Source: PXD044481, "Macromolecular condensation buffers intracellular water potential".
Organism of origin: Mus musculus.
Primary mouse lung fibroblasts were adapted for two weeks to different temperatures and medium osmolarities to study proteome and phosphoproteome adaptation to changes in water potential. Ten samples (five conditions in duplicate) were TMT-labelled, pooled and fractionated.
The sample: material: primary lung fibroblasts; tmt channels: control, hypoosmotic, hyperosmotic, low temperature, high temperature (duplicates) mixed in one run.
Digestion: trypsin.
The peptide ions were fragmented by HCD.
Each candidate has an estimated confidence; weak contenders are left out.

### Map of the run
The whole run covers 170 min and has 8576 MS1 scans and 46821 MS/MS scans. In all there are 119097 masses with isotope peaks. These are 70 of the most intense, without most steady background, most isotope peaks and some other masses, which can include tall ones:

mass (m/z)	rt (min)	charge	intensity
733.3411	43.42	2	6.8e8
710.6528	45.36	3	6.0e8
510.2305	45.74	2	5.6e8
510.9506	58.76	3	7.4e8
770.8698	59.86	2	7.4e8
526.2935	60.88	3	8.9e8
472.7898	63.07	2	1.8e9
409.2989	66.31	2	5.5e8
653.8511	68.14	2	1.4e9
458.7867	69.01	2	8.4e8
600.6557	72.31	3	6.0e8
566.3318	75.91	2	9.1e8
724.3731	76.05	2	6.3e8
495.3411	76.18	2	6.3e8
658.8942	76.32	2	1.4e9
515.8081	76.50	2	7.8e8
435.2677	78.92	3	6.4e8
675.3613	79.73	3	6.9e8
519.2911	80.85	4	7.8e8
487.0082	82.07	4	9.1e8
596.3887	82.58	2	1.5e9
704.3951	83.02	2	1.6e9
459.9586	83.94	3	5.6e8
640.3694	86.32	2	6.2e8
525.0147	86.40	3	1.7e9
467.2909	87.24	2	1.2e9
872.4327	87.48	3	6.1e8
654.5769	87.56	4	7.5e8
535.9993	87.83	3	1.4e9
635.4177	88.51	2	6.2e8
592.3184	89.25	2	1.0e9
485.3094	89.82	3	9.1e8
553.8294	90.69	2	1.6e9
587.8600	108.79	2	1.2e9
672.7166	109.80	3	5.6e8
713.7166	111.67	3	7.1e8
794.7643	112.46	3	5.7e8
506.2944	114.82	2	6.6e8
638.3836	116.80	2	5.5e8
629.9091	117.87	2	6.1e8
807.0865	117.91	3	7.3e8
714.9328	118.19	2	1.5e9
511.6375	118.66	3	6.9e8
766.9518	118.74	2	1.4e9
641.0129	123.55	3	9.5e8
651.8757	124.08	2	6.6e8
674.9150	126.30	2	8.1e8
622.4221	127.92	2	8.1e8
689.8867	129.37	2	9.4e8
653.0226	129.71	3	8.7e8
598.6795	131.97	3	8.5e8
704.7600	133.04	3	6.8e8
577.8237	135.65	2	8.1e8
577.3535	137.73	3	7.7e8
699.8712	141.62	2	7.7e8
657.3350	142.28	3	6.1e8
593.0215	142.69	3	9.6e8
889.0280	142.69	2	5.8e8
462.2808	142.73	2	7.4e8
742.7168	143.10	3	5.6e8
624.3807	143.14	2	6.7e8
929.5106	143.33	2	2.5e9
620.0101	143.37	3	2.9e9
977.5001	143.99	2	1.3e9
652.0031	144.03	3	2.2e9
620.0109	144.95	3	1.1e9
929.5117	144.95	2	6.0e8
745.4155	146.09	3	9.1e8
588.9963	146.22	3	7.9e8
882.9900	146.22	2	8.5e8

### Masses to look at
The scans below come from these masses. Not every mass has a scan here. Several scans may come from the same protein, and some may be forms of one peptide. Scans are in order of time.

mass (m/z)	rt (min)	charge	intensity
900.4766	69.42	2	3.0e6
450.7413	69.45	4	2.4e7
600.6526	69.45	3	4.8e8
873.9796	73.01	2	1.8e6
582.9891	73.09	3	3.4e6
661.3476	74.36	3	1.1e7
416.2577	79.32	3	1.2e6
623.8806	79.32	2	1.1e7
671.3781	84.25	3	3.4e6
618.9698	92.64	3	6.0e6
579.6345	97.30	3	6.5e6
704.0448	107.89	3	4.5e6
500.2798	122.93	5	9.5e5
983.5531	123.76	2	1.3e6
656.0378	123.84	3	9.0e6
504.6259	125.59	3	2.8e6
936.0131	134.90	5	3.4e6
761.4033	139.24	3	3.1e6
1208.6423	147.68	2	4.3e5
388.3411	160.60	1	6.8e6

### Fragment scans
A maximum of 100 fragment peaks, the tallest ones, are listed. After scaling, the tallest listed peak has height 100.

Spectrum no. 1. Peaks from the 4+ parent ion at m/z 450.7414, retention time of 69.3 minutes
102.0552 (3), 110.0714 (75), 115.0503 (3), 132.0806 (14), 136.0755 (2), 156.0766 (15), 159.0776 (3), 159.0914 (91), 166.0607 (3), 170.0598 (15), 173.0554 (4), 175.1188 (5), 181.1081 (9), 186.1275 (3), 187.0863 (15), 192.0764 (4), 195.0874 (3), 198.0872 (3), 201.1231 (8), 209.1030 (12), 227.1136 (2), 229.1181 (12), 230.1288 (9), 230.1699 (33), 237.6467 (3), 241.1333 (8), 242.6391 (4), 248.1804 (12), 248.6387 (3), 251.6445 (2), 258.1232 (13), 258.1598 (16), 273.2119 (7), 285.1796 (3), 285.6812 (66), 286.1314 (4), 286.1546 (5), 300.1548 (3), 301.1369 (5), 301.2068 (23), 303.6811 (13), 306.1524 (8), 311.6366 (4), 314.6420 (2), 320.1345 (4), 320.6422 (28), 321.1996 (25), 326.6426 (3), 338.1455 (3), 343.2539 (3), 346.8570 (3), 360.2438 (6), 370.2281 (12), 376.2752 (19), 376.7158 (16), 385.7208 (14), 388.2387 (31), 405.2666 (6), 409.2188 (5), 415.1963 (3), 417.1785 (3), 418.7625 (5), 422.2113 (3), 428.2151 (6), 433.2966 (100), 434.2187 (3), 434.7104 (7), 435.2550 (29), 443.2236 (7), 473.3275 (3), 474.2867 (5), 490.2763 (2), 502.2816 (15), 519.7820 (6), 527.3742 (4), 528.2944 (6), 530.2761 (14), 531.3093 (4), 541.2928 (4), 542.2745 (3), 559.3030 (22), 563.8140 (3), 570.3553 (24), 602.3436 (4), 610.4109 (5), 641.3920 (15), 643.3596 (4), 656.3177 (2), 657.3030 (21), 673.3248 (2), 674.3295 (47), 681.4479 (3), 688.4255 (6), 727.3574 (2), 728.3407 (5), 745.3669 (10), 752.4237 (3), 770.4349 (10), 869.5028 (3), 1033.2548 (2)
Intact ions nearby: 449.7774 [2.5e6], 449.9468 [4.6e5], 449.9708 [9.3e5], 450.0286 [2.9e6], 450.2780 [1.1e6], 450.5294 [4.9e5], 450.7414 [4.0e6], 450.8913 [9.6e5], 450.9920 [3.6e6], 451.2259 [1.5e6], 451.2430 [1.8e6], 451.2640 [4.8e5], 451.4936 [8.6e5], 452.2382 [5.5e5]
Sequences that fit: {"(tmt)-ASNGDAWVEAHGK(tmt)": 0.99}
Source protein: Stress-70 protein, mitochondrial (Hspa9, P38647)
Marked peaks: 102.0552: imm(E), 110.0714: imm(H), 159.0914: imm(W), 173.0554: internal-GD, 181.1081: internal-AH-CO, 195.0874: internal-HG, 201.1231: internal-VE-CO, 209.1030: internal-AH, 229.1181: internal-VE, 230.1288: internal-AW-CO, 230.1699: tag ion, 258.1232: internal-AW, 258.1598: internal-WV-CO, 273.2119: a1, 285.6812: y3 2+, 286.1546: internal-WV, 300.1548: internal-VEA, 301.2068: b1, 320.1345: internal-EAH-H2O, 321.1996: y4 2+, 338.1455: internal-EAH, 360.2438: a2, 370.2281: b2-H2O, 376.2752: y1, 376.7158: y5-H2O 2+, 385.7208: y5 2+, 388.2387: b2, 415.1963: internal-WVE, 433.2966: y2, 435.2550: y6 2+, 474.2867: a3, 502.2816: b3, 519.7820: y7-NH3 2+, 528.2944: y7 2+, 531.3093: a4, 541.2928: b4-H2O, 542.2745: b4-NH3, 559.3030: b4, 563.8140: y8 2+, 570.3553: y3, 641.3920: y4, 656.3177: b5-H2O, 657.3030: b5-NH3, 674.3295: b5, 727.3574: b6-H2O, 728.3407: b6-NH3, 745.3669: b6, 752.4237: y5-H2O, 770.4349: y5, 869.5028: y6

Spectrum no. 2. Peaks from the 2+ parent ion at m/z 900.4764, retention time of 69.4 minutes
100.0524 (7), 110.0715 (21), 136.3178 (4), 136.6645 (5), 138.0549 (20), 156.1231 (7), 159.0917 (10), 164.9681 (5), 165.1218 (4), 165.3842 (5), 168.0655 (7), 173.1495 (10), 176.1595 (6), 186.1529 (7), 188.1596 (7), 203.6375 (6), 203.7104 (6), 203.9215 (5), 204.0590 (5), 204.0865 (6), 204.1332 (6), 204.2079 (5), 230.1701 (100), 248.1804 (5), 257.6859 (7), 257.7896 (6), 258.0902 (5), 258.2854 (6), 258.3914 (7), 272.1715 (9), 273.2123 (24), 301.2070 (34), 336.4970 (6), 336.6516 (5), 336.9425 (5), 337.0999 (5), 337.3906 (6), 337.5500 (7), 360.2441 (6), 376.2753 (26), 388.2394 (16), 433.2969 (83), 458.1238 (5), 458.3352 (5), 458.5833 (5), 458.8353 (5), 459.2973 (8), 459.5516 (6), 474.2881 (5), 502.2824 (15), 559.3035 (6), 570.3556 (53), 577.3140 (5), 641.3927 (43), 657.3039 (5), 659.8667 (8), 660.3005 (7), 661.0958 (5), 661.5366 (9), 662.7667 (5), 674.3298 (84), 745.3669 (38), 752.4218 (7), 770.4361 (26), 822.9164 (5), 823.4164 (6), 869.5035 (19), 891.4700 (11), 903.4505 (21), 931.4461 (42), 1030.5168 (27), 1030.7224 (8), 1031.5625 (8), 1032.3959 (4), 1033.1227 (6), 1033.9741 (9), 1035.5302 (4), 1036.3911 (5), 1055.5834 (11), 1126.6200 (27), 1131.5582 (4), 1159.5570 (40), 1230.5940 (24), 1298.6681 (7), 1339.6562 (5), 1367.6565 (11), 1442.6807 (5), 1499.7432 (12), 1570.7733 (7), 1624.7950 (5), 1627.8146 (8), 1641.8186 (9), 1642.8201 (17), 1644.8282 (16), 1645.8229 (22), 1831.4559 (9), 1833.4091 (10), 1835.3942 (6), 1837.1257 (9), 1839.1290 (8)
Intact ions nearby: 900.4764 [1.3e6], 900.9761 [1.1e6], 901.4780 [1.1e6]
Same neutral mass as scan 1, in a different charge state and at about the same time. The peaks in common include that scan's b5, b6, y1, y2, y3, y4, y5 and y6.
Sequences that fit: {"(tmt)-ASNGDAWVEAHGK(tmt)": 0.99}
Source protein: Stress-70 protein, mitochondrial (Hspa9, P38647)
Marked peaks: 110.0715: imm(H), 159.0917: imm(W), 230.1701: tag ion, 273.2123: a1, 301.2070: b1, 360.2441: a2, 376.2753: y1, 388.2394: b2, 433.2969: y2, 474.2881: a3, 502.2824: b3, 559.3035: b4, 570.3556: y3, 641.3927: y4, 657.3039: b5-NH3, 674.3298: b5, 745.3669: b6, 752.4218: y5-H2O, 770.4361: y5, 869.5035: y6, 891.4700: precursor-H2O 2+, 903.4505: a7, 931.4461: b7, 1030.5168: b8, 1055.5834: y7, 1126.6200: y8, 1131.5582: a9, 1159.5570: b9, 1230.5940: b10, 1298.6681: y10, 1339.6562: a11, 1367.6565: b11, 1499.7432: y12

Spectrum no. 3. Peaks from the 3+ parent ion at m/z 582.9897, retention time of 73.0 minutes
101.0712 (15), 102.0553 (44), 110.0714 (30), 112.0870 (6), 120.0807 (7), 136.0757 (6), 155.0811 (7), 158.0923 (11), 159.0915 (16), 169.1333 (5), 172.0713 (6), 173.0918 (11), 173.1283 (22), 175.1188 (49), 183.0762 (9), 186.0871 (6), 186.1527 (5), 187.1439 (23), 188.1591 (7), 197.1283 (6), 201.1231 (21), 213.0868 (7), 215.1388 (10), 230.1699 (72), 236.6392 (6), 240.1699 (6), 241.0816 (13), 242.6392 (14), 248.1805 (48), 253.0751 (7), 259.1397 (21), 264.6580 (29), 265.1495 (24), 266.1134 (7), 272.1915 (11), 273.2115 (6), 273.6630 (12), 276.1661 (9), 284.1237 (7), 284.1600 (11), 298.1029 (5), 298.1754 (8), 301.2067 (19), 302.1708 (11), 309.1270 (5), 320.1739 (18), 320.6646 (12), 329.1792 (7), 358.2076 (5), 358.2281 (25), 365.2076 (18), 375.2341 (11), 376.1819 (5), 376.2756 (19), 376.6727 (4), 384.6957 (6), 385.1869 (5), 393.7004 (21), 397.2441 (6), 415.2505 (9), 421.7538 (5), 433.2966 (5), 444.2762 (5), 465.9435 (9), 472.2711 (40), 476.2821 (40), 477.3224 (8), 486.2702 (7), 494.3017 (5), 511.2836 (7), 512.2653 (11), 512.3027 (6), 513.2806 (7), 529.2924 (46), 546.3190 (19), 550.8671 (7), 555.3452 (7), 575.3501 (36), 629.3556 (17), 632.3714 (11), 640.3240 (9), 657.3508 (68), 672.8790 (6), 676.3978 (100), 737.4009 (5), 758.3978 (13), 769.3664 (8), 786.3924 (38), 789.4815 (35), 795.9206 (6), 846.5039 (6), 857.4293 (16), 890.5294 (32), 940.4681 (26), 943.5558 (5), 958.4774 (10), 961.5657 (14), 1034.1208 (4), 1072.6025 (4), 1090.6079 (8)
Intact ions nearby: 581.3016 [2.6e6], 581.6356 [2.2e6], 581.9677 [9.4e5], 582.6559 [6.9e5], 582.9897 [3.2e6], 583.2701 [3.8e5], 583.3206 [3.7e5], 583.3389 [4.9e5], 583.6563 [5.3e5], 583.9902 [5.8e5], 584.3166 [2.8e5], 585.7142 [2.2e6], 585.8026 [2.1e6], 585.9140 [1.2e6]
Sequences that fit: {"(tmt)-AGNGQEATITVTVTR": 0.99}
Source protein: Basement membrane-specific heparan sulfate proteoglycan core protein (Hspg2, E9PZ16)
Marked peaks: 101.0712: imm(Q), 102.0553: imm(E), 112.0870: imm(R-NH3), 155.0811: internal-AT-H2O, 158.0923: y1-NH3, 172.0713: internal-GN, 173.0918: internal-AT, 173.1283: internal-TV-CO, 175.1188: y1, 186.0871: internal-GQ, 187.1439: internal-TI-CO, 197.1283: internal-TI-H2O, 201.1231: internal-TV, 215.1388: internal-TI, 230.1699: tag ion, 259.1397: y2-NH3, 273.2115: a1, 276.1661: y2, 284.1600: internal-TVT-H2O, 301.2067: b1, 302.1708: internal-TVT, 358.2076: y3-NH3, 358.2281: b2, 375.2341: y3, 444.2762: a3, 472.2711: b3, 476.2821: y4, 511.2836: b4-H2O, 512.2653: b4-NH3, 529.2924: b4, 575.3501: y5, 629.3556: a5, 640.3240: b5-NH3, 657.3508: b5, 676.3978: y6, 758.3978: a6, 769.3664: b6-NH3, 786.3924: b6, 789.4815: y7, 857.4293: b7, 890.5294: y8, 940.4681: b8-H2O, 943.5558: y9-H2O, 958.4774: b8, 961.5657: y9, 1072.6025: y10-H2O, 1090.6079: y10

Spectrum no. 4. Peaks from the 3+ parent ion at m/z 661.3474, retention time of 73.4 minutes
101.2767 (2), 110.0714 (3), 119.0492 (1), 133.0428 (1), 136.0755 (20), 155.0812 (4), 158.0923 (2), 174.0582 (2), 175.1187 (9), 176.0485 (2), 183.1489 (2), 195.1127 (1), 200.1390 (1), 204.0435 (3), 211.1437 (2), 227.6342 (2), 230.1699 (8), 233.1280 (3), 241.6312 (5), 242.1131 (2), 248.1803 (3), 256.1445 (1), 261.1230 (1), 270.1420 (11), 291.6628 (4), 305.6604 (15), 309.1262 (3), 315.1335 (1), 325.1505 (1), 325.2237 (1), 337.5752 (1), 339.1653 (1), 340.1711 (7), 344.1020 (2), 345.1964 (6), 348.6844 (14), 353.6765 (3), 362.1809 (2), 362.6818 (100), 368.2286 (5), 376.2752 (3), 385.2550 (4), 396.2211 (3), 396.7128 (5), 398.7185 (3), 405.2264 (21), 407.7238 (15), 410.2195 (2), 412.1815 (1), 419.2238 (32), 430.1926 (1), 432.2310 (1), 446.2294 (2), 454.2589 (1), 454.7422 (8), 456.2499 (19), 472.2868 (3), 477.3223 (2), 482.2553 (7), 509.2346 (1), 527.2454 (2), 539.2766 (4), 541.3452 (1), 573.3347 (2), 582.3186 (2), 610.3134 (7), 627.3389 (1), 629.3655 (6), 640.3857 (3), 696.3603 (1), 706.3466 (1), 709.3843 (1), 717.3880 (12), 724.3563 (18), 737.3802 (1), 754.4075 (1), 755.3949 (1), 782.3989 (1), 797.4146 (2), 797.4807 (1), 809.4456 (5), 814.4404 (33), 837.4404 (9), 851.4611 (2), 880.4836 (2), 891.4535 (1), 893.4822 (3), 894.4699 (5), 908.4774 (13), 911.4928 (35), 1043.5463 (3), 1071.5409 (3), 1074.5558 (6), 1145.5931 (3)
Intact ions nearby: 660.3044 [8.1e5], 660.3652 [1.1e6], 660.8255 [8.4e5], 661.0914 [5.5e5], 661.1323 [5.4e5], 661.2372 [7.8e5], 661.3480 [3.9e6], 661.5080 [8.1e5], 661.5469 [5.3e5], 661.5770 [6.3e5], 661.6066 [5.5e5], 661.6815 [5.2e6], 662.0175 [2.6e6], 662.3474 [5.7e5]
Sequences that fit: {"(tmt)-N(deam)HGANLAYPPGSTSPIR": 0.99}
Source protein: Basement membrane-specific heparan sulfate proteoglycan core protein (Hspg2, E9PZ16)
Marked peaks: 110.0714: imm(H), 136.0755: imm(Y), 155.0812: internal-PG, 158.0923: y1-NH3, 175.1187: y1, 183.1489: internal-PI-CO, 195.1127: internal-PP, 211.1437: internal-PI, 230.1699: tag ion, 233.1280: internal-YP-CO, 241.6312: b2 2+, 242.1131: internal-PGS, 261.1230: internal-YP, 270.1420: b3 2+, 305.6604: b4 2+, 339.1653: internal-PPGS, 345.1964: b1, 353.6765: b5-H2O 2+, 362.6818: b5 2+, 368.2286: y3-NH3, 385.2550: y3, 398.7185: y8-H2O 2+, 407.7238: y8 2+, 410.2195: b6-H2O 2+, 419.2238: b6 2+, 430.1926: internal-PGSTS, 446.2294: b7-NH3 2+, 454.2589: a2, 454.7422: b7 2+, 456.2499: y9 2+, 472.2868: y4, 482.2553: b2, 527.2454: internal-PPGSTS, 539.2766: b3, 573.3347: y5, 582.3186: a4, 610.3134: b4, 696.3603: a5, 706.3466: b5-H2O, 717.3880: y7, 724.3563: b5, 797.4146: y8-NH3, 809.4456: a6, 814.4404: y8, 837.4404: b6, 880.4836: a7, 891.4535: b7-NH3, 893.4822: y9-H2O, 894.4699: y9-NH3, 908.4774: b7, 911.4928: y9, 1043.5463: a8, 1071.5409: b8, 1074.5558: y10, 1145.5931: y11

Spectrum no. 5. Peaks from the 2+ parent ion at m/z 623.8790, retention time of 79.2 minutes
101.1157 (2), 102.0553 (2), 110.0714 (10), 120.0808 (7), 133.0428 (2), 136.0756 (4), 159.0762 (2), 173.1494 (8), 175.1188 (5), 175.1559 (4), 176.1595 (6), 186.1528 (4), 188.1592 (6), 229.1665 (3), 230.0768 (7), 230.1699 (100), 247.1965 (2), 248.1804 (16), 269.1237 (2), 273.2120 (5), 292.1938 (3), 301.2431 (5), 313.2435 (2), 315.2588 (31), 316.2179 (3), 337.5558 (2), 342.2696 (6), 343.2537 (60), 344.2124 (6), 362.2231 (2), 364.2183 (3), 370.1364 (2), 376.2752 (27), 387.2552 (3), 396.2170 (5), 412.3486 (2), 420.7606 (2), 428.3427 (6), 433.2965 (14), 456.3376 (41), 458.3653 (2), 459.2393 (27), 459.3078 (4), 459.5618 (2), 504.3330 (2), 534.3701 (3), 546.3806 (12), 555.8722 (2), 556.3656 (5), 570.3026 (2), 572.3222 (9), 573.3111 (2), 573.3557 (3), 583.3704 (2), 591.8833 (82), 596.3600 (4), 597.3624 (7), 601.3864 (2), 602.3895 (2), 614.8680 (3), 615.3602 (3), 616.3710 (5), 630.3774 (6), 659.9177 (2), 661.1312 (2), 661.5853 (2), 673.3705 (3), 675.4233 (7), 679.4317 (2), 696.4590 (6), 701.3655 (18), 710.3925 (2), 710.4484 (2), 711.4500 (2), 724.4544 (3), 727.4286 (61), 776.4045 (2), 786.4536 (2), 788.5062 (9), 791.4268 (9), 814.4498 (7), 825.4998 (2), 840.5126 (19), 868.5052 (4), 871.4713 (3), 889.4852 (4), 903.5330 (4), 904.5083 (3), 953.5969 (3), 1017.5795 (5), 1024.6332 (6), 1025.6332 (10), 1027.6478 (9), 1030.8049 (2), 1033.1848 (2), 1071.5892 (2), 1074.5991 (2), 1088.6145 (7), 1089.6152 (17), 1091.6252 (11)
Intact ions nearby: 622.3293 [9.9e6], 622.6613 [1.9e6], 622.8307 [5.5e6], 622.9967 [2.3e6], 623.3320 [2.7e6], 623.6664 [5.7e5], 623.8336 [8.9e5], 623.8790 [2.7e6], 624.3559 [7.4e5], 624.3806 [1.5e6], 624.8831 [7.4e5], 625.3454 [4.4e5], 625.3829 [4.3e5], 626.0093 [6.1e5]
Sequences that fit: {"(tmt)-NDLELGK(tmt)": 0.90}
Source protein: Zinc finger protein 638 (Znf638, Q61464)
Marked peaks: 102.0553: imm(E), 230.1699: tag ion, 316.2179: a1, 344.2124: b1, 376.2752: y1, 433.2965: y2, 459.2393: b2, 546.3806: y3, 572.3222: b3, 614.8680: precursor-H2O 2+, 615.3602: precursor-NH3 2+, 673.3705: a4, 675.4233: y4, 701.3655: b4, 786.4536: a5, 788.5062: y5, 814.4498: b5, 871.4713: b6, 903.5330: y6

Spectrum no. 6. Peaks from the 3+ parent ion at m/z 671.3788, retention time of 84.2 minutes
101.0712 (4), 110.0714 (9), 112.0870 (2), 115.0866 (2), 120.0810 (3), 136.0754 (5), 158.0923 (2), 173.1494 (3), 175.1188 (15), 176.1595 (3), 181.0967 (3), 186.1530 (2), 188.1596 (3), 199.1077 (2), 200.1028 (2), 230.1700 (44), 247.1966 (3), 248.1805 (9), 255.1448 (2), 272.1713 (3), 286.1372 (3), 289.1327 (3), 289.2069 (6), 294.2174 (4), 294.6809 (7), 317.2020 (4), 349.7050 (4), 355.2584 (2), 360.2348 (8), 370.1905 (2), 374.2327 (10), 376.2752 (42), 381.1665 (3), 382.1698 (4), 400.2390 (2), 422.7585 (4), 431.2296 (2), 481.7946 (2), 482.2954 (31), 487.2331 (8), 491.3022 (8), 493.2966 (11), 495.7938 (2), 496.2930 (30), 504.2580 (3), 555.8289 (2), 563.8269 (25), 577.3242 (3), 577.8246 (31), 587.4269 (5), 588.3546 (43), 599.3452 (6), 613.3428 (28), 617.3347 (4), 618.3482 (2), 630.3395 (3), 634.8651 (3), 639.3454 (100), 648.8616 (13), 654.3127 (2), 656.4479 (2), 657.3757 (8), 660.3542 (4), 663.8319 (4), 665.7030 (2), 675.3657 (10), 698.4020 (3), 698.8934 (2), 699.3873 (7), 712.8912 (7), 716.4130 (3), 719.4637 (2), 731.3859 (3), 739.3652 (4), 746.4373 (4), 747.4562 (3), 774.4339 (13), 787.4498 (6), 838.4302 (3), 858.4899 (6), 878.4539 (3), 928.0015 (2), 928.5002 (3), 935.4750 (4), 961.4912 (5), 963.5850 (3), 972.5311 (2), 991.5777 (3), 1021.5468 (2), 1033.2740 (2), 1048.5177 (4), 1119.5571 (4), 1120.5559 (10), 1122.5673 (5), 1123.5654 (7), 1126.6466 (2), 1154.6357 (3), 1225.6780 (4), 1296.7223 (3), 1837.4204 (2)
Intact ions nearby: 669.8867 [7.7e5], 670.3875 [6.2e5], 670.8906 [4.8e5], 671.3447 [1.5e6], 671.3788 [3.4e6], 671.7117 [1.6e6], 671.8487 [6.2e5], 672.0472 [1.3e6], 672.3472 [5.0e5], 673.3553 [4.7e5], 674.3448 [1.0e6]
Sequences that fit: {"(tmt)-K(tmt)C(cam)PFYAAQPDK(tmt)": 0.99}
Source protein: Heme oxygenase 2 (Hmox2, O70252)
Marked peaks: 101.0712: imm(Q), 120.0810: imm(F), 136.0754: imm(Y), 230.1700: tag ion, 294.2174: b1 2+, 294.6809: y3 2+, 349.7050: y4-H2O 2+, 374.2327: b2 2+, 376.2752: y1, 422.7585: b3 2+, 491.3022: y2, 496.2930: b4 2+, 577.8246: b5 2+, 587.4269: b1, 588.3546: y3, 613.3428: b6 2+, 648.8616: b7 2+, 665.7030: precursor-NH3 3+, 698.4020: y4-H2O, 699.3873: y4-NH3, 712.8912: b8 2+, 716.4130: y4, 719.4637: a2, 747.4562: b2, 787.4498: y5, 858.4899: y6, 963.5850: a4, 991.5777: b4, 1021.5468: y7, 1126.6466: a5, 1154.6357: b5, 1225.6780: b6, 1296.7223: b7
Likely also present: (tmt)-SM(ox)FAGVPTMR, charge 2, m/z 671.35; its peaks: 175.1188: y1, 504.2580: y4, 731.3859: y7, 739.3652: b5, 838.4302: b6, 878.4539: y8

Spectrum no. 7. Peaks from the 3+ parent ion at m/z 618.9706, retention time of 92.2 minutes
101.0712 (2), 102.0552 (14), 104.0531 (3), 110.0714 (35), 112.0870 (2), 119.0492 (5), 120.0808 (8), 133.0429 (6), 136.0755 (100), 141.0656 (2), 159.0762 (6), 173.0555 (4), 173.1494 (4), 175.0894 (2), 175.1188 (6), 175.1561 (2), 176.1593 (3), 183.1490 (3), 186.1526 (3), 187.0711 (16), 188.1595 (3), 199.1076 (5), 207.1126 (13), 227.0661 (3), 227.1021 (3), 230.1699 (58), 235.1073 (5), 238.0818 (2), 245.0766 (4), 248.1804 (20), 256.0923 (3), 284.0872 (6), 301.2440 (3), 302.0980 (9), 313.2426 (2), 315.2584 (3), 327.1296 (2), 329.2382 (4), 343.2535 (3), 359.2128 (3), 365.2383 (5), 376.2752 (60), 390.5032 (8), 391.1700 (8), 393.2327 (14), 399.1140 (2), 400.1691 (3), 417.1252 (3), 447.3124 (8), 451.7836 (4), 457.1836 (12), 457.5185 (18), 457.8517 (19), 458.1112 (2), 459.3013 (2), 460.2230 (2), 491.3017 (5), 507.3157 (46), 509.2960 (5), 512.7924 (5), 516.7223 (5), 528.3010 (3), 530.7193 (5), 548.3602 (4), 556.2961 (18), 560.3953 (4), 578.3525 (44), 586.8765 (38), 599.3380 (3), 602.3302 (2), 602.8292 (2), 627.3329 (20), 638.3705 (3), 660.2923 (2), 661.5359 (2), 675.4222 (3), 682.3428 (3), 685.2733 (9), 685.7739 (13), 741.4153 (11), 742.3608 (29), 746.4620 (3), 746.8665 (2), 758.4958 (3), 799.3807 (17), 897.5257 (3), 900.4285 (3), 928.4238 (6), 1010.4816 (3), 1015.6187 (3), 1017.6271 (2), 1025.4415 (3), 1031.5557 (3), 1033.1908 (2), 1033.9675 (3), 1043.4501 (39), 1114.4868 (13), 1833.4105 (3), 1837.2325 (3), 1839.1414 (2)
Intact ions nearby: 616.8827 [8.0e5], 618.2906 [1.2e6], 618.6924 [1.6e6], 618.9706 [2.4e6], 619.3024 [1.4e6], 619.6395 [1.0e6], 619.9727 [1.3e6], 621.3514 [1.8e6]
Sequences that fit: {"(tmt)-YYADGEDAYAMK(tmt)": 0.99}
Source protein: N-alpha-acetyltransferase 10 (Naa10, Q9QY36) (or a close relative)
Marked peaks: 102.0552: imm(E), 104.0531: imm(M), 136.0755: imm(Y), 159.0762: internal-AD-CO, 173.0555: internal-DG, 187.0711: internal-AD, 207.1126: internal-YA-CO, 227.0661: internal-ED-H2O, 230.1699: tag ion, 235.1073: internal-YA, 245.0766: internal-ED, 284.0872: internal-DGE-H2O, 302.0980: internal-DGE, 365.2383: a1, 376.2752: y1, 393.2327: b1, 417.1252: internal-DGED, 507.3157: y2, 528.3010: a2, 556.2961: b2, 578.3525: y3, 599.3380: a3, 627.3329: b3, 741.4153: y4, 742.3608: b4, 799.3807: b5, 900.4285: a6, 928.4238: b6, 1025.4415: b7-H2O, 1043.4501: b7, 1114.4868: b8

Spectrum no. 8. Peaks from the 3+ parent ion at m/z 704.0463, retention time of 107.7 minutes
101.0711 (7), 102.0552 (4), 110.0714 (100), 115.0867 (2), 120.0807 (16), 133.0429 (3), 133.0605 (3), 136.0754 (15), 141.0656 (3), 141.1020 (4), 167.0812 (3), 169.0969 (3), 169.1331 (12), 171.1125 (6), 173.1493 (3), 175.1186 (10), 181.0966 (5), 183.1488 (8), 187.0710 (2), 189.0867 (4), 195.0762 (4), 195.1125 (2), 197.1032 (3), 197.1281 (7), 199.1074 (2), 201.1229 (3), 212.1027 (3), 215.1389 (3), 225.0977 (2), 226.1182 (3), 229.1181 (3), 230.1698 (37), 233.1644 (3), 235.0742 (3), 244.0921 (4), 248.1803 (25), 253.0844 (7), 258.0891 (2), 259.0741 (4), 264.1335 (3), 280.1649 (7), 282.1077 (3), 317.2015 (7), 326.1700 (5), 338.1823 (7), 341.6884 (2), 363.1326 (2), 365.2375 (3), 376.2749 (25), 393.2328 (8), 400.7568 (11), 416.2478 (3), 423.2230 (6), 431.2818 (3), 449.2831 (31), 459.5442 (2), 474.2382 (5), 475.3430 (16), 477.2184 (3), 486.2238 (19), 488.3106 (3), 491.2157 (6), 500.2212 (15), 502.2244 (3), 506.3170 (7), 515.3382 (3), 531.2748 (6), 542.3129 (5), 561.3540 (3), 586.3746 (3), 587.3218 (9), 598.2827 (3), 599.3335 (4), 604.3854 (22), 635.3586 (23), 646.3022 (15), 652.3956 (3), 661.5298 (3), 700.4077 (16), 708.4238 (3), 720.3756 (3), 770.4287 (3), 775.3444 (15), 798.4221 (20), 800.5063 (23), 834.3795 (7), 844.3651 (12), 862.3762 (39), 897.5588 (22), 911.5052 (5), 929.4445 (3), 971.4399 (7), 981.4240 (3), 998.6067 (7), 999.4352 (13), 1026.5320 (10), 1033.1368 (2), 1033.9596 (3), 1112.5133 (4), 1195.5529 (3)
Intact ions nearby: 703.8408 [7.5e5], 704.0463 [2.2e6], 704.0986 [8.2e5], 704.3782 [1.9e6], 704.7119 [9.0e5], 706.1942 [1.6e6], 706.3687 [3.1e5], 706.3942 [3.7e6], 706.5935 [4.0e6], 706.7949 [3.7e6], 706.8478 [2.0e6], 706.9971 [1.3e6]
Sequences that fit: {"(tmt)-WDDESHITPPVEVK(tmt)": 0.99}
Source protein: Zinc finger protein 638 (Znf638, Q61464)
Marked peaks: 102.0552: imm(E), 110.0714: imm(H), 169.1331: internal-PV-CO, 171.1125: internal-TP-CO, 181.0966: internal-TP-H2O, 195.1125: internal-PP, 197.1032: internal-SH-CO, 197.1281: internal-PV, 199.1074: internal-TP, 201.1229: internal-VE-CO, 215.1389: internal-IT, 225.0977: internal-SH, 229.1181: internal-VE, 230.1698: tag ion, 326.1700: internal-PVE, 338.1823: internal-SHI, 376.2749: y1, 400.7568: y5 2+, 416.2478: b1, 423.2230: internal-PPVE, 449.2831: y6 2+, 475.3430: y2, 491.2157: b6-H2O 2+, 500.2212: b6 2+, 531.2748: b2, 586.3746: y3-H2O, 598.2827: b8-H2O 2+, 604.3854: y3, 646.3022: b3, 775.3444: b4, 800.5063: y5, 834.3795: a5, 844.3651: b5-H2O, 862.3762: b5, 897.5588: y6, 971.4399: a6, 981.4240: b6-H2O, 998.6067: y7, 999.4352: b6, 1112.5133: b7, 1195.5529: b8-H2O

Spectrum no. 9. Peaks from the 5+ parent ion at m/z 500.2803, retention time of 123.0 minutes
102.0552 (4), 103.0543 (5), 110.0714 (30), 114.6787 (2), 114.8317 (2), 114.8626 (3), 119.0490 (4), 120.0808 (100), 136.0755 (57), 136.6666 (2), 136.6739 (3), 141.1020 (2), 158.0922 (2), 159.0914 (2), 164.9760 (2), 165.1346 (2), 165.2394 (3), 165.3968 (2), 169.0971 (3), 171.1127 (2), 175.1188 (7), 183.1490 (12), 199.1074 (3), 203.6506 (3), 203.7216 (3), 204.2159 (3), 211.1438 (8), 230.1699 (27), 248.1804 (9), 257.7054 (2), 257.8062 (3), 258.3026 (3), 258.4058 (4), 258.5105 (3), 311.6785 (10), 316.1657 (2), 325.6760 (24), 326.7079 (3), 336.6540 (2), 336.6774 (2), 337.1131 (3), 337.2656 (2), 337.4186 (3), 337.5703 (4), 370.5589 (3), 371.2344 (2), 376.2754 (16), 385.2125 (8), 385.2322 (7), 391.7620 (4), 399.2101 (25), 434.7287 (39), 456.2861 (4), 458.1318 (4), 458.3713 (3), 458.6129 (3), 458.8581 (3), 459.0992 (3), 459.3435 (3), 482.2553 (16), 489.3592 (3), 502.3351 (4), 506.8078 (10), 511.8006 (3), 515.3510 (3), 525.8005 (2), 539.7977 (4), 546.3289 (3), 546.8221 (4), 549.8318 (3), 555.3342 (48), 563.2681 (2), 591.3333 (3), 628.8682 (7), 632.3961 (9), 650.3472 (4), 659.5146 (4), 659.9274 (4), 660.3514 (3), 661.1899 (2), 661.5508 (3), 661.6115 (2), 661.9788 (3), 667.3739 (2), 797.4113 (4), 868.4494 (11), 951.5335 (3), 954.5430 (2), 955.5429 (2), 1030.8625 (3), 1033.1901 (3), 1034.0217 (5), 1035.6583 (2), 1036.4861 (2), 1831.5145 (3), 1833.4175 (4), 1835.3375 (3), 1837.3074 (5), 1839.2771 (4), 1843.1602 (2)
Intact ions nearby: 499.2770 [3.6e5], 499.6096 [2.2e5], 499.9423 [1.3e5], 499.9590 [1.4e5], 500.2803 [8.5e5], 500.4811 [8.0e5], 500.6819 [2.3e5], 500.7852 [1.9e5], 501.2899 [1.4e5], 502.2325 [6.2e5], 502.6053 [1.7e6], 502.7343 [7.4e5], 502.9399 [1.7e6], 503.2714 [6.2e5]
Sequences that fit: {"(tmt)-DHPAFAPLYFPTELHRK(tmt)": 0.99}
Source protein: Heme oxygenase 2 (Hmox2, O70252)
Marked peaks: 102.0552: imm(E), 110.0714: imm(H), 120.0808: imm(F), 136.0755: imm(Y), 141.1020: internal-PA-CO, 169.0971: internal-PA, 171.1127: internal-PT-CO, 183.1490: internal-PL-CO, 199.1074: internal-PT, 211.1438: internal-PL, 230.1699: tag ion, 316.1657: internal-PAF, 325.6760: b4 2+, 326.7079: y3-NH3 2+, 370.5589: y7 3+, 376.2754: y1, 391.7620: y4 2+, 399.2101: b5 2+, 434.7287: b6 2+, 456.2861: y5 2+, 482.2553: b2, 506.8078: y6 2+, 515.3510: y2-NH3, 539.7977: b8 2+, 546.3289: y7-H2O 2+, 546.8221: y7-NH3 2+, 555.3342: y7 2+, 628.8682: y8 2+, 650.3472: b4, 797.4113: b5, 868.4494: b6, 951.5335: y14-NH3 2+

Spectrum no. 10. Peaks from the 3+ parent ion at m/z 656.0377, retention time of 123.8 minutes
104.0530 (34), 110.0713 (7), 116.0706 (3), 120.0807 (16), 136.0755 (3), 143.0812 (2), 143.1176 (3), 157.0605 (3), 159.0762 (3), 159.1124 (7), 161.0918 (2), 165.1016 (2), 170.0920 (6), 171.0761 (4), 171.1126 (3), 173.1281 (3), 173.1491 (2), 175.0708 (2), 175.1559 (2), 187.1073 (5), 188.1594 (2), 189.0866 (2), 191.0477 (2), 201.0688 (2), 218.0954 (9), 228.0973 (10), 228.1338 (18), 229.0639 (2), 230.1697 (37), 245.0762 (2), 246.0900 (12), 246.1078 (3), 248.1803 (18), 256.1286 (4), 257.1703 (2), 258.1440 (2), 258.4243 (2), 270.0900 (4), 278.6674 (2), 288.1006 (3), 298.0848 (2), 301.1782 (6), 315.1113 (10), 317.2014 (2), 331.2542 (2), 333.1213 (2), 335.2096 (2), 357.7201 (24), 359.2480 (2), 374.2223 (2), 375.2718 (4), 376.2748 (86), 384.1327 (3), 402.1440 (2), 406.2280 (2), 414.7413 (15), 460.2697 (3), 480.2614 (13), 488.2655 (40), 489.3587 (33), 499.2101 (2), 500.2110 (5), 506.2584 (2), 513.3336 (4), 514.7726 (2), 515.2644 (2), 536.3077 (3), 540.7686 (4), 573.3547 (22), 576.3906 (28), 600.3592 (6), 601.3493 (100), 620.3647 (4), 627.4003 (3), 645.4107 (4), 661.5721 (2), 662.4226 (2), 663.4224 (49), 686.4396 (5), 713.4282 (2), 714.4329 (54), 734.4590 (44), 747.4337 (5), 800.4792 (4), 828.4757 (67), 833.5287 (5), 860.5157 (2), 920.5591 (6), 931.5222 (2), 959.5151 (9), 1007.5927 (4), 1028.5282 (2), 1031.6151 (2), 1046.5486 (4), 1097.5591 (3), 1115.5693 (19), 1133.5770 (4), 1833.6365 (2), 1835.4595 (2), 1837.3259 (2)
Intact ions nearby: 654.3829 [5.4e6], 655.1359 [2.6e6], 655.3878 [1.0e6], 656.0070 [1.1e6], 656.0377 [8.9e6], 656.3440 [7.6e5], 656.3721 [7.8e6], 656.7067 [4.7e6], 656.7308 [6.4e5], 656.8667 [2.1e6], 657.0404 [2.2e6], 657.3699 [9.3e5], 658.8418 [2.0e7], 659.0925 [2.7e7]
Sequences that fit: {"(tmt)-SGNIINMSSVASSIK(tmt)": 0.99}
Source protein: Dehydrogenase/reductase SDR family member 6 (Bdh2, Q8JZV9)
Marked peaks: 104.0530: imm(M), 143.1176: internal-VA-CO, 157.0605: internal-SS-H2O, 159.0762: internal-AS, 159.1124: internal-SV-CO, 171.1126: internal-VA, 175.0708: internal-SS, 187.1073: internal-SV, 218.0954: internal-NM-CO, 228.0973: internal-ASS-H2O, 228.1338: internal-NI, 230.1697: tag ion, 246.0900: internal-NM, 246.1078: internal-ASS, 258.1440: internal-SVA, 315.1113: internal-NMS-H2O, 317.2014: b1, 333.1213: internal-NMS, 359.2480: y1-NH3, 374.2223: b2, 376.2748: y1, 460.2697: a3, 488.2655: b3, 489.3587: y2, 573.3547: a4, 576.3906: y3, 601.3493: b4, 645.4107: y4-H2O, 663.4224: y4, 686.4396: a5, 714.4329: b5, 734.4590: y5, 800.4792: a6, 828.4757: b6, 833.5287: y6, 920.5591: y7, 931.5222: a7, 959.5151: b7, 1007.5927: y8, 1028.5282: b8-H2O, 1046.5486: b8, 1115.5693: b9-H2O, 1133.5770: b9

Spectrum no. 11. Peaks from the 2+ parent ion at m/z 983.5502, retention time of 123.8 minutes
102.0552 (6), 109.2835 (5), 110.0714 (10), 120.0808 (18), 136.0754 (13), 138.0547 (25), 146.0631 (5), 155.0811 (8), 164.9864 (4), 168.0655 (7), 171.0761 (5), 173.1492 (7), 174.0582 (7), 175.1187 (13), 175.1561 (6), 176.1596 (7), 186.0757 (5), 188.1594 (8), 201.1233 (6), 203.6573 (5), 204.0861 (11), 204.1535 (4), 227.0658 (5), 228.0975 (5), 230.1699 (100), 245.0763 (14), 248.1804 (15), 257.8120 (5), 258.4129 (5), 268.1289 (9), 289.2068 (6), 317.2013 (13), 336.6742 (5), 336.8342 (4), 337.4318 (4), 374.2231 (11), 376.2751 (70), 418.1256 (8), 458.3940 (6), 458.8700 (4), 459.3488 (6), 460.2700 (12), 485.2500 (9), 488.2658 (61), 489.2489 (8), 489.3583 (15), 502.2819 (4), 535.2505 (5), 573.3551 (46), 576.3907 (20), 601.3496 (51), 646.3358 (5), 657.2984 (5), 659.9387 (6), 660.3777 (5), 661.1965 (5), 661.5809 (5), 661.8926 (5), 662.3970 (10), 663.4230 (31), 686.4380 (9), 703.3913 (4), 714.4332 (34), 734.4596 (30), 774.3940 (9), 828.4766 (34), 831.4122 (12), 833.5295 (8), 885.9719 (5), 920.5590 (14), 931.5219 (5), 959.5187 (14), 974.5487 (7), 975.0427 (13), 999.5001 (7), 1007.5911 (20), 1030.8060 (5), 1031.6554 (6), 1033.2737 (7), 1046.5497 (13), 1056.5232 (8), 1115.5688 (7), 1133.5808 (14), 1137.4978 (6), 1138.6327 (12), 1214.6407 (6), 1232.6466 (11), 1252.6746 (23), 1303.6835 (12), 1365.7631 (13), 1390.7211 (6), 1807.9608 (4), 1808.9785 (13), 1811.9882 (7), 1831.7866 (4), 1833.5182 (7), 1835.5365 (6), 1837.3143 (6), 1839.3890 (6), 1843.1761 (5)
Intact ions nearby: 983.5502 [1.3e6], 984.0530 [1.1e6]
Same neutral mass as scan 10, in a different charge state and at about the same time. Recurring here: that scan's y1, y2, y3, y4, y5, y6, y7 and y8.
Sequences that fit: {"(tmt)-SGNIINMSSVASSIK(tmt)": 0.99}
Source protein: Dehydrogenase/reductase SDR family member 6 (Bdh2, Q8JZV9)
Marked peaks: 201.1233: internal-SI, 230.1699: tag ion, 289.2068: a1, 317.2013: b1, 374.2231: b2, 376.2751: y1, 460.2700: a3, 488.2658: b3, 489.3583: y2, 573.3551: a4, 576.3907: y3, 601.3496: b4, 663.4230: y4, 686.4380: a5, 714.4332: b5, 734.4596: y5, 828.4766: b6, 833.5295: y6, 920.5590: y7, 931.5219: a7, 959.5187: b7, 974.5487: precursor-H2O 2+, 975.0427: precursor-NH3 2+, 1007.5911: y8, 1046.5497: b8, 1115.5688: b9-H2O, 1133.5808: b9, 1138.6327: y9, 1214.6407: b10-H2O, 1232.6466: b10, 1252.6746: y10, 1303.6835: b11, 1365.7631: y11, 1390.7211: b12

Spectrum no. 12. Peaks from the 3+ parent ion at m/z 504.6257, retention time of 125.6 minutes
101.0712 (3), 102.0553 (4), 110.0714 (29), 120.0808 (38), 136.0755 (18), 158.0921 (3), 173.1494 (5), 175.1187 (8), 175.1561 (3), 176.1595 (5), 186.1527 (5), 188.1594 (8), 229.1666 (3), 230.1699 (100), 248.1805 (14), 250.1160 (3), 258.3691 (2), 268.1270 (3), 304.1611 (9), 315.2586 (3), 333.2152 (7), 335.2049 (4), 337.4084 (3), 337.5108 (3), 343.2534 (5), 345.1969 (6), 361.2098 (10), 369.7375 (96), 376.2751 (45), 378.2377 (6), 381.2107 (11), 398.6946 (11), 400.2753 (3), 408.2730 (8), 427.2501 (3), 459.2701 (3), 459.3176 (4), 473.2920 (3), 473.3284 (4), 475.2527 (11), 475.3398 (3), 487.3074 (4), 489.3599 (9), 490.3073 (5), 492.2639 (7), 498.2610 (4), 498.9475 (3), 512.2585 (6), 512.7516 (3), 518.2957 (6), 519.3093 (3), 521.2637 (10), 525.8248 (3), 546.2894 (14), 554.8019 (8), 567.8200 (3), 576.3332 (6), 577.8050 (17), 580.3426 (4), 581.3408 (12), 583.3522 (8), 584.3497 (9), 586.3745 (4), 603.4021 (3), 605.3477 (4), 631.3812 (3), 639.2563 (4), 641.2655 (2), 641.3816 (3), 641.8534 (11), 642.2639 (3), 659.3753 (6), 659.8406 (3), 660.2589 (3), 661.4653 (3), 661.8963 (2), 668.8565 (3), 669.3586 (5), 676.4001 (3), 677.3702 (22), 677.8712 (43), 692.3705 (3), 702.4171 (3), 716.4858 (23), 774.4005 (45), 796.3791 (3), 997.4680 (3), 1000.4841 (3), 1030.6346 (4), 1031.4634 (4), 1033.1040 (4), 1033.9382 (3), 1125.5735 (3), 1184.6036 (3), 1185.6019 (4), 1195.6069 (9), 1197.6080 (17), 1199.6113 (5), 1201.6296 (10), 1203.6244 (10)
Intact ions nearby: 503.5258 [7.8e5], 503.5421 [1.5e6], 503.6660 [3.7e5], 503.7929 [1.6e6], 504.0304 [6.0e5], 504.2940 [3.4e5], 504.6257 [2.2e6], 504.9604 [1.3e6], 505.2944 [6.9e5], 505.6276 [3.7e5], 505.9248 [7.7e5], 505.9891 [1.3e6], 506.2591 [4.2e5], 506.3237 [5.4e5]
Sequences that fit: {"(tmt)-MNALDLNLK(tmt) with a sodium ion in place of a proton (+21.982 Da) (unlocalised)": 0.90}
Source protein: Heme oxygenase 2 (Hmox2, O70252)
Marked peaks: 230.1699: tag ion, 333.2152: a1, 361.2098: b1, 376.2751: y1, 427.2501: y5 2+, 475.2527: b2, 489.3599: y2, 498.9475: precursor-NH3 3+, 518.2957: a3, 519.3093: y7 2+, 546.2894: b3, 567.8200: y8-NH3 2+, 576.3332: y8 2+, 586.3745: y3-NH3, 603.4021: y3, 631.3812: a4, 659.3753: b4, 716.4858: y4, 796.3791: b5

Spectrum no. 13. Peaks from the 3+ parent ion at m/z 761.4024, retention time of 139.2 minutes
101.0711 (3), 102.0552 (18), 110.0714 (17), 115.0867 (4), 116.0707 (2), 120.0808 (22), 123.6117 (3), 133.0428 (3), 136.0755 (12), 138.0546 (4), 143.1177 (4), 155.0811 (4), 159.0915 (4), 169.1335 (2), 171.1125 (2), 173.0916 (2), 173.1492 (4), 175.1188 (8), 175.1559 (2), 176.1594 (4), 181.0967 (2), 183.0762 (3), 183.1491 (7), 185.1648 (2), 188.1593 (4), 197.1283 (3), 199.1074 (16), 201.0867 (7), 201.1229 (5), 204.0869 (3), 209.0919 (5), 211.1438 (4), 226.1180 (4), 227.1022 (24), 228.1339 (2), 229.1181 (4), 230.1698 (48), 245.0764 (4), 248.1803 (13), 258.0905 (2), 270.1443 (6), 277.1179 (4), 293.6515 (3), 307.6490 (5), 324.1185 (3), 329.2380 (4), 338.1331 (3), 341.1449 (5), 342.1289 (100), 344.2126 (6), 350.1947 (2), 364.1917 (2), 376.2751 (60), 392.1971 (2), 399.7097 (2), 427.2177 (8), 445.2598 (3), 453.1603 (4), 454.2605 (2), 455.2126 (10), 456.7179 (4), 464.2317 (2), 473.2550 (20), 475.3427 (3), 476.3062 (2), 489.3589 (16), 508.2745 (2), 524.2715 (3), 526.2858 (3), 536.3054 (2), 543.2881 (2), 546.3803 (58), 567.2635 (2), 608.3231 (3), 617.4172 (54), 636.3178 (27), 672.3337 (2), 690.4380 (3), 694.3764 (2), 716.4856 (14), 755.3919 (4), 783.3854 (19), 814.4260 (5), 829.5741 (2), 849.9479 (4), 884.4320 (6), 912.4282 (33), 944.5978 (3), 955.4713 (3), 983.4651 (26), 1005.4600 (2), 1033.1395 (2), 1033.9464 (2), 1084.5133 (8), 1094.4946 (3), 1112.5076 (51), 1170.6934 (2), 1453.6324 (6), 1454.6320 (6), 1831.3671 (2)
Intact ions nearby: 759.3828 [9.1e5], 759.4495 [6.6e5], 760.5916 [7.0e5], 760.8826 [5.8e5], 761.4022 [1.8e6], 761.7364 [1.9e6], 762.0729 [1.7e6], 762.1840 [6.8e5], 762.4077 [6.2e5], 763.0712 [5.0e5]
Sequences that fit: {"(tmt)-NEYFEAEPEDLVAGIK(tmt)": 0.99}
Source protein: Phospholipid-transporting ATPase ABCA3 (Abca3, Q8R420)
Marked peaks: 102.0552: imm(E), 120.0808: imm(F), 136.0755: imm(Y), 143.1177: internal-VA-CO, 171.1125: internal-VA, 173.0916: internal-EA-CO, 183.0762: internal-EA-H2O, 199.1074: internal-EP-CO, 201.0867: internal-EA, 201.1229: internal-DL-CO, 209.0919: internal-EP-H2O, 227.1022: internal-EP, 228.1339: internal-VAG, 229.1181: internal-DL, 230.1698: tag ion, 245.0764: internal-ED, 277.1179: internal-FE, 324.1185: internal-PED-H2O, 342.1289: internal-PED, 344.2126: b1, 376.2751: y1, 445.2598: a2, 455.2126: internal-PEDL, 473.2550: b2, 489.3589: y2, 546.3803: y3, 608.3231: a3, 617.4172: y4, 636.3178: b3, 716.4856: y5, 755.3919: precursor-H2O 3+, 783.3854: b4, 829.5741: y6, 884.4320: a5, 912.4282: b5, 944.5978: y7, 955.4713: a6, 983.4651: b6, 1084.5133: a7, 1094.4946: b7-H2O, 1112.5076: b7, 1170.6934: y9, 1453.6324: b10, 1454.6320: b10 iso1

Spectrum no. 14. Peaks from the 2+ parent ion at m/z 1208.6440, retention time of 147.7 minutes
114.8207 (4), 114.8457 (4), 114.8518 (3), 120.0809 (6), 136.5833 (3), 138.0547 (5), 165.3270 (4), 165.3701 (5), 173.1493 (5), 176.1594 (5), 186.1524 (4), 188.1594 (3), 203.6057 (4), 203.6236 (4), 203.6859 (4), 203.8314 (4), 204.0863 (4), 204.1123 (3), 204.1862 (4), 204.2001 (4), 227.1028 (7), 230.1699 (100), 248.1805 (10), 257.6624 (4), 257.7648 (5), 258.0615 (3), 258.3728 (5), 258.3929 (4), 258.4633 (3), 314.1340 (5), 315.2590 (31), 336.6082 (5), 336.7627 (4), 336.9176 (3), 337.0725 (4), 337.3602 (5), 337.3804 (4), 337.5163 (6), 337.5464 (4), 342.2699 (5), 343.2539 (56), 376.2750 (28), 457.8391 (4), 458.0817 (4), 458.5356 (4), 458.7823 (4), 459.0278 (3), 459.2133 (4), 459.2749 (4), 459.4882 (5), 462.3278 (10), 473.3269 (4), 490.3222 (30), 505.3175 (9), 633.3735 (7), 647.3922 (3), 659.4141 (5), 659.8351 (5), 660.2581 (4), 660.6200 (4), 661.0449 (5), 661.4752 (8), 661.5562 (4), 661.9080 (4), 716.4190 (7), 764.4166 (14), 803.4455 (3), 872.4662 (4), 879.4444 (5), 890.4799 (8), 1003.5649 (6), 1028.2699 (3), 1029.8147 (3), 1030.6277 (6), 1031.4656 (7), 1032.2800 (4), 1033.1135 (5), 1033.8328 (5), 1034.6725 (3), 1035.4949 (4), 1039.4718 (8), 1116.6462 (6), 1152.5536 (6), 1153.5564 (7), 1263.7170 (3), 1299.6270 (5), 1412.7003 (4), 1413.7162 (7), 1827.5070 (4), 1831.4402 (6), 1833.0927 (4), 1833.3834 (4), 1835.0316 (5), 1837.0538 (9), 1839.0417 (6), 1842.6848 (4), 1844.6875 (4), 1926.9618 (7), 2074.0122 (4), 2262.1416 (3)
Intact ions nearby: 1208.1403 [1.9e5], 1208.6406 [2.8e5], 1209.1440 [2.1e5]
Sequences that fit: {"(tmt)-IFPESSILFLC(cam)DMQEK(tmt) with an M+1 precursor": 0.99}
Source protein: Isochorismatase domain-containing protein 2B (Isoc2b, Q9DCC7)
Marked peaks: 120.0809: imm(F), 230.1699: tag ion, 314.1340: internal-PES, 315.2590: a1, 343.2539: b1, 376.2750: y1, 462.3278: a2, 490.3222: b2, 505.3175: y2, 633.3735: y3, 716.4190: b4, 764.4166: y4, 803.4455: b5, 872.4662: b6-H2O, 879.4444: y5, 890.4799: b6, 1003.5649: b7, 1039.4718: y6, 1116.6462: b8, 1152.5536: y7, 1153.5564: y7 iso1, 1263.7170: b9, 1299.6270: y8, 1412.7003: y9

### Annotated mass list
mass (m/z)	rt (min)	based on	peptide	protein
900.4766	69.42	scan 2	(tmt)-ASNGDAWVEAHGK(tmt)	Hspa9
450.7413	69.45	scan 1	(tmt)-ASNGDAWVEAHGK(tmt)	Hspa9
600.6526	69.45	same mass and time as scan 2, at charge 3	(tmt)-ASNGDAWVEAHGK(tmt)	Hspa9
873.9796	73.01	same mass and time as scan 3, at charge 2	(tmt)-AGNGQEATITVTVTR	Hspg2
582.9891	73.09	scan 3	(tmt)-AGNGQEATITVTVTR	Hspg2
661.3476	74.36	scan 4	(tmt)-N(deam)HGANLAYPPGSTSPIR	Hspg2
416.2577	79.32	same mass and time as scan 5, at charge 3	(tmt)-NDLELGK(tmt)	Znf638
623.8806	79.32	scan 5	(tmt)-NDLELGK(tmt)	Znf638
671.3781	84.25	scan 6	(tmt)-K(tmt)C(cam)PFYAAQPDK(tmt)	Hmox2
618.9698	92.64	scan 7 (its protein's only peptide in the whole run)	(tmt)-YYADGEDAYAMK(tmt)	Naa10 (or a close relative) (rests on one peptide)
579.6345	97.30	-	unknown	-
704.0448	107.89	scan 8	(tmt)-WDDESHITPPVEVK(tmt)	Znf638
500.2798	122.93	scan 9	(tmt)-DHPAFAPLYFPTELHRK(tmt)	Hmox2
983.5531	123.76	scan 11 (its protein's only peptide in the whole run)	(tmt)-SGNIINMSSVASSIK(tmt)	Bdh2 (rests on one peptide)
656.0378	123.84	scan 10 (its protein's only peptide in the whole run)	(tmt)-SGNIINMSSVASSIK(tmt)	Bdh2 (rests on one peptide)
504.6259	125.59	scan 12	(tmt)-MNALDLNLK(tmt) and a sodium ion in place of a proton (+21.982 Da), position not fixed by the fragments	Hmox2
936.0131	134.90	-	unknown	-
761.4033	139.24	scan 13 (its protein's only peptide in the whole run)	(tmt)-NEYFEAEPEDLVAGIK(tmt)	Abca3 (rests on one peptide)
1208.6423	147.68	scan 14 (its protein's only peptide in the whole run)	(tmt)-IFPESSILFLC(cam)DMQEK(tmt) with an M+1 precursor	Isoc2b (rests on one peptide)
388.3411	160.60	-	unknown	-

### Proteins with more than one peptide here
- Scans 3 and 4: 2 peptides of Basement membrane-specific heparan sulfate proteoglycan core protein (Hspg2, E9PZ16). These scans cover residues 2313-2344 of its 4383 residues.
- Scans 5 and 8: 2 peptides of Zinc finger protein 638 (Znf638, Q61464). These scans cover residues 104-117 and 1088-1094 of its 1960 residues.
- Scans 6, 9 and 12: 3 peptides of Heme oxygenase 2 (Hmox2, O70252). These scans cover residues 89-105, 205-213 and 263-273 of its 315 residues.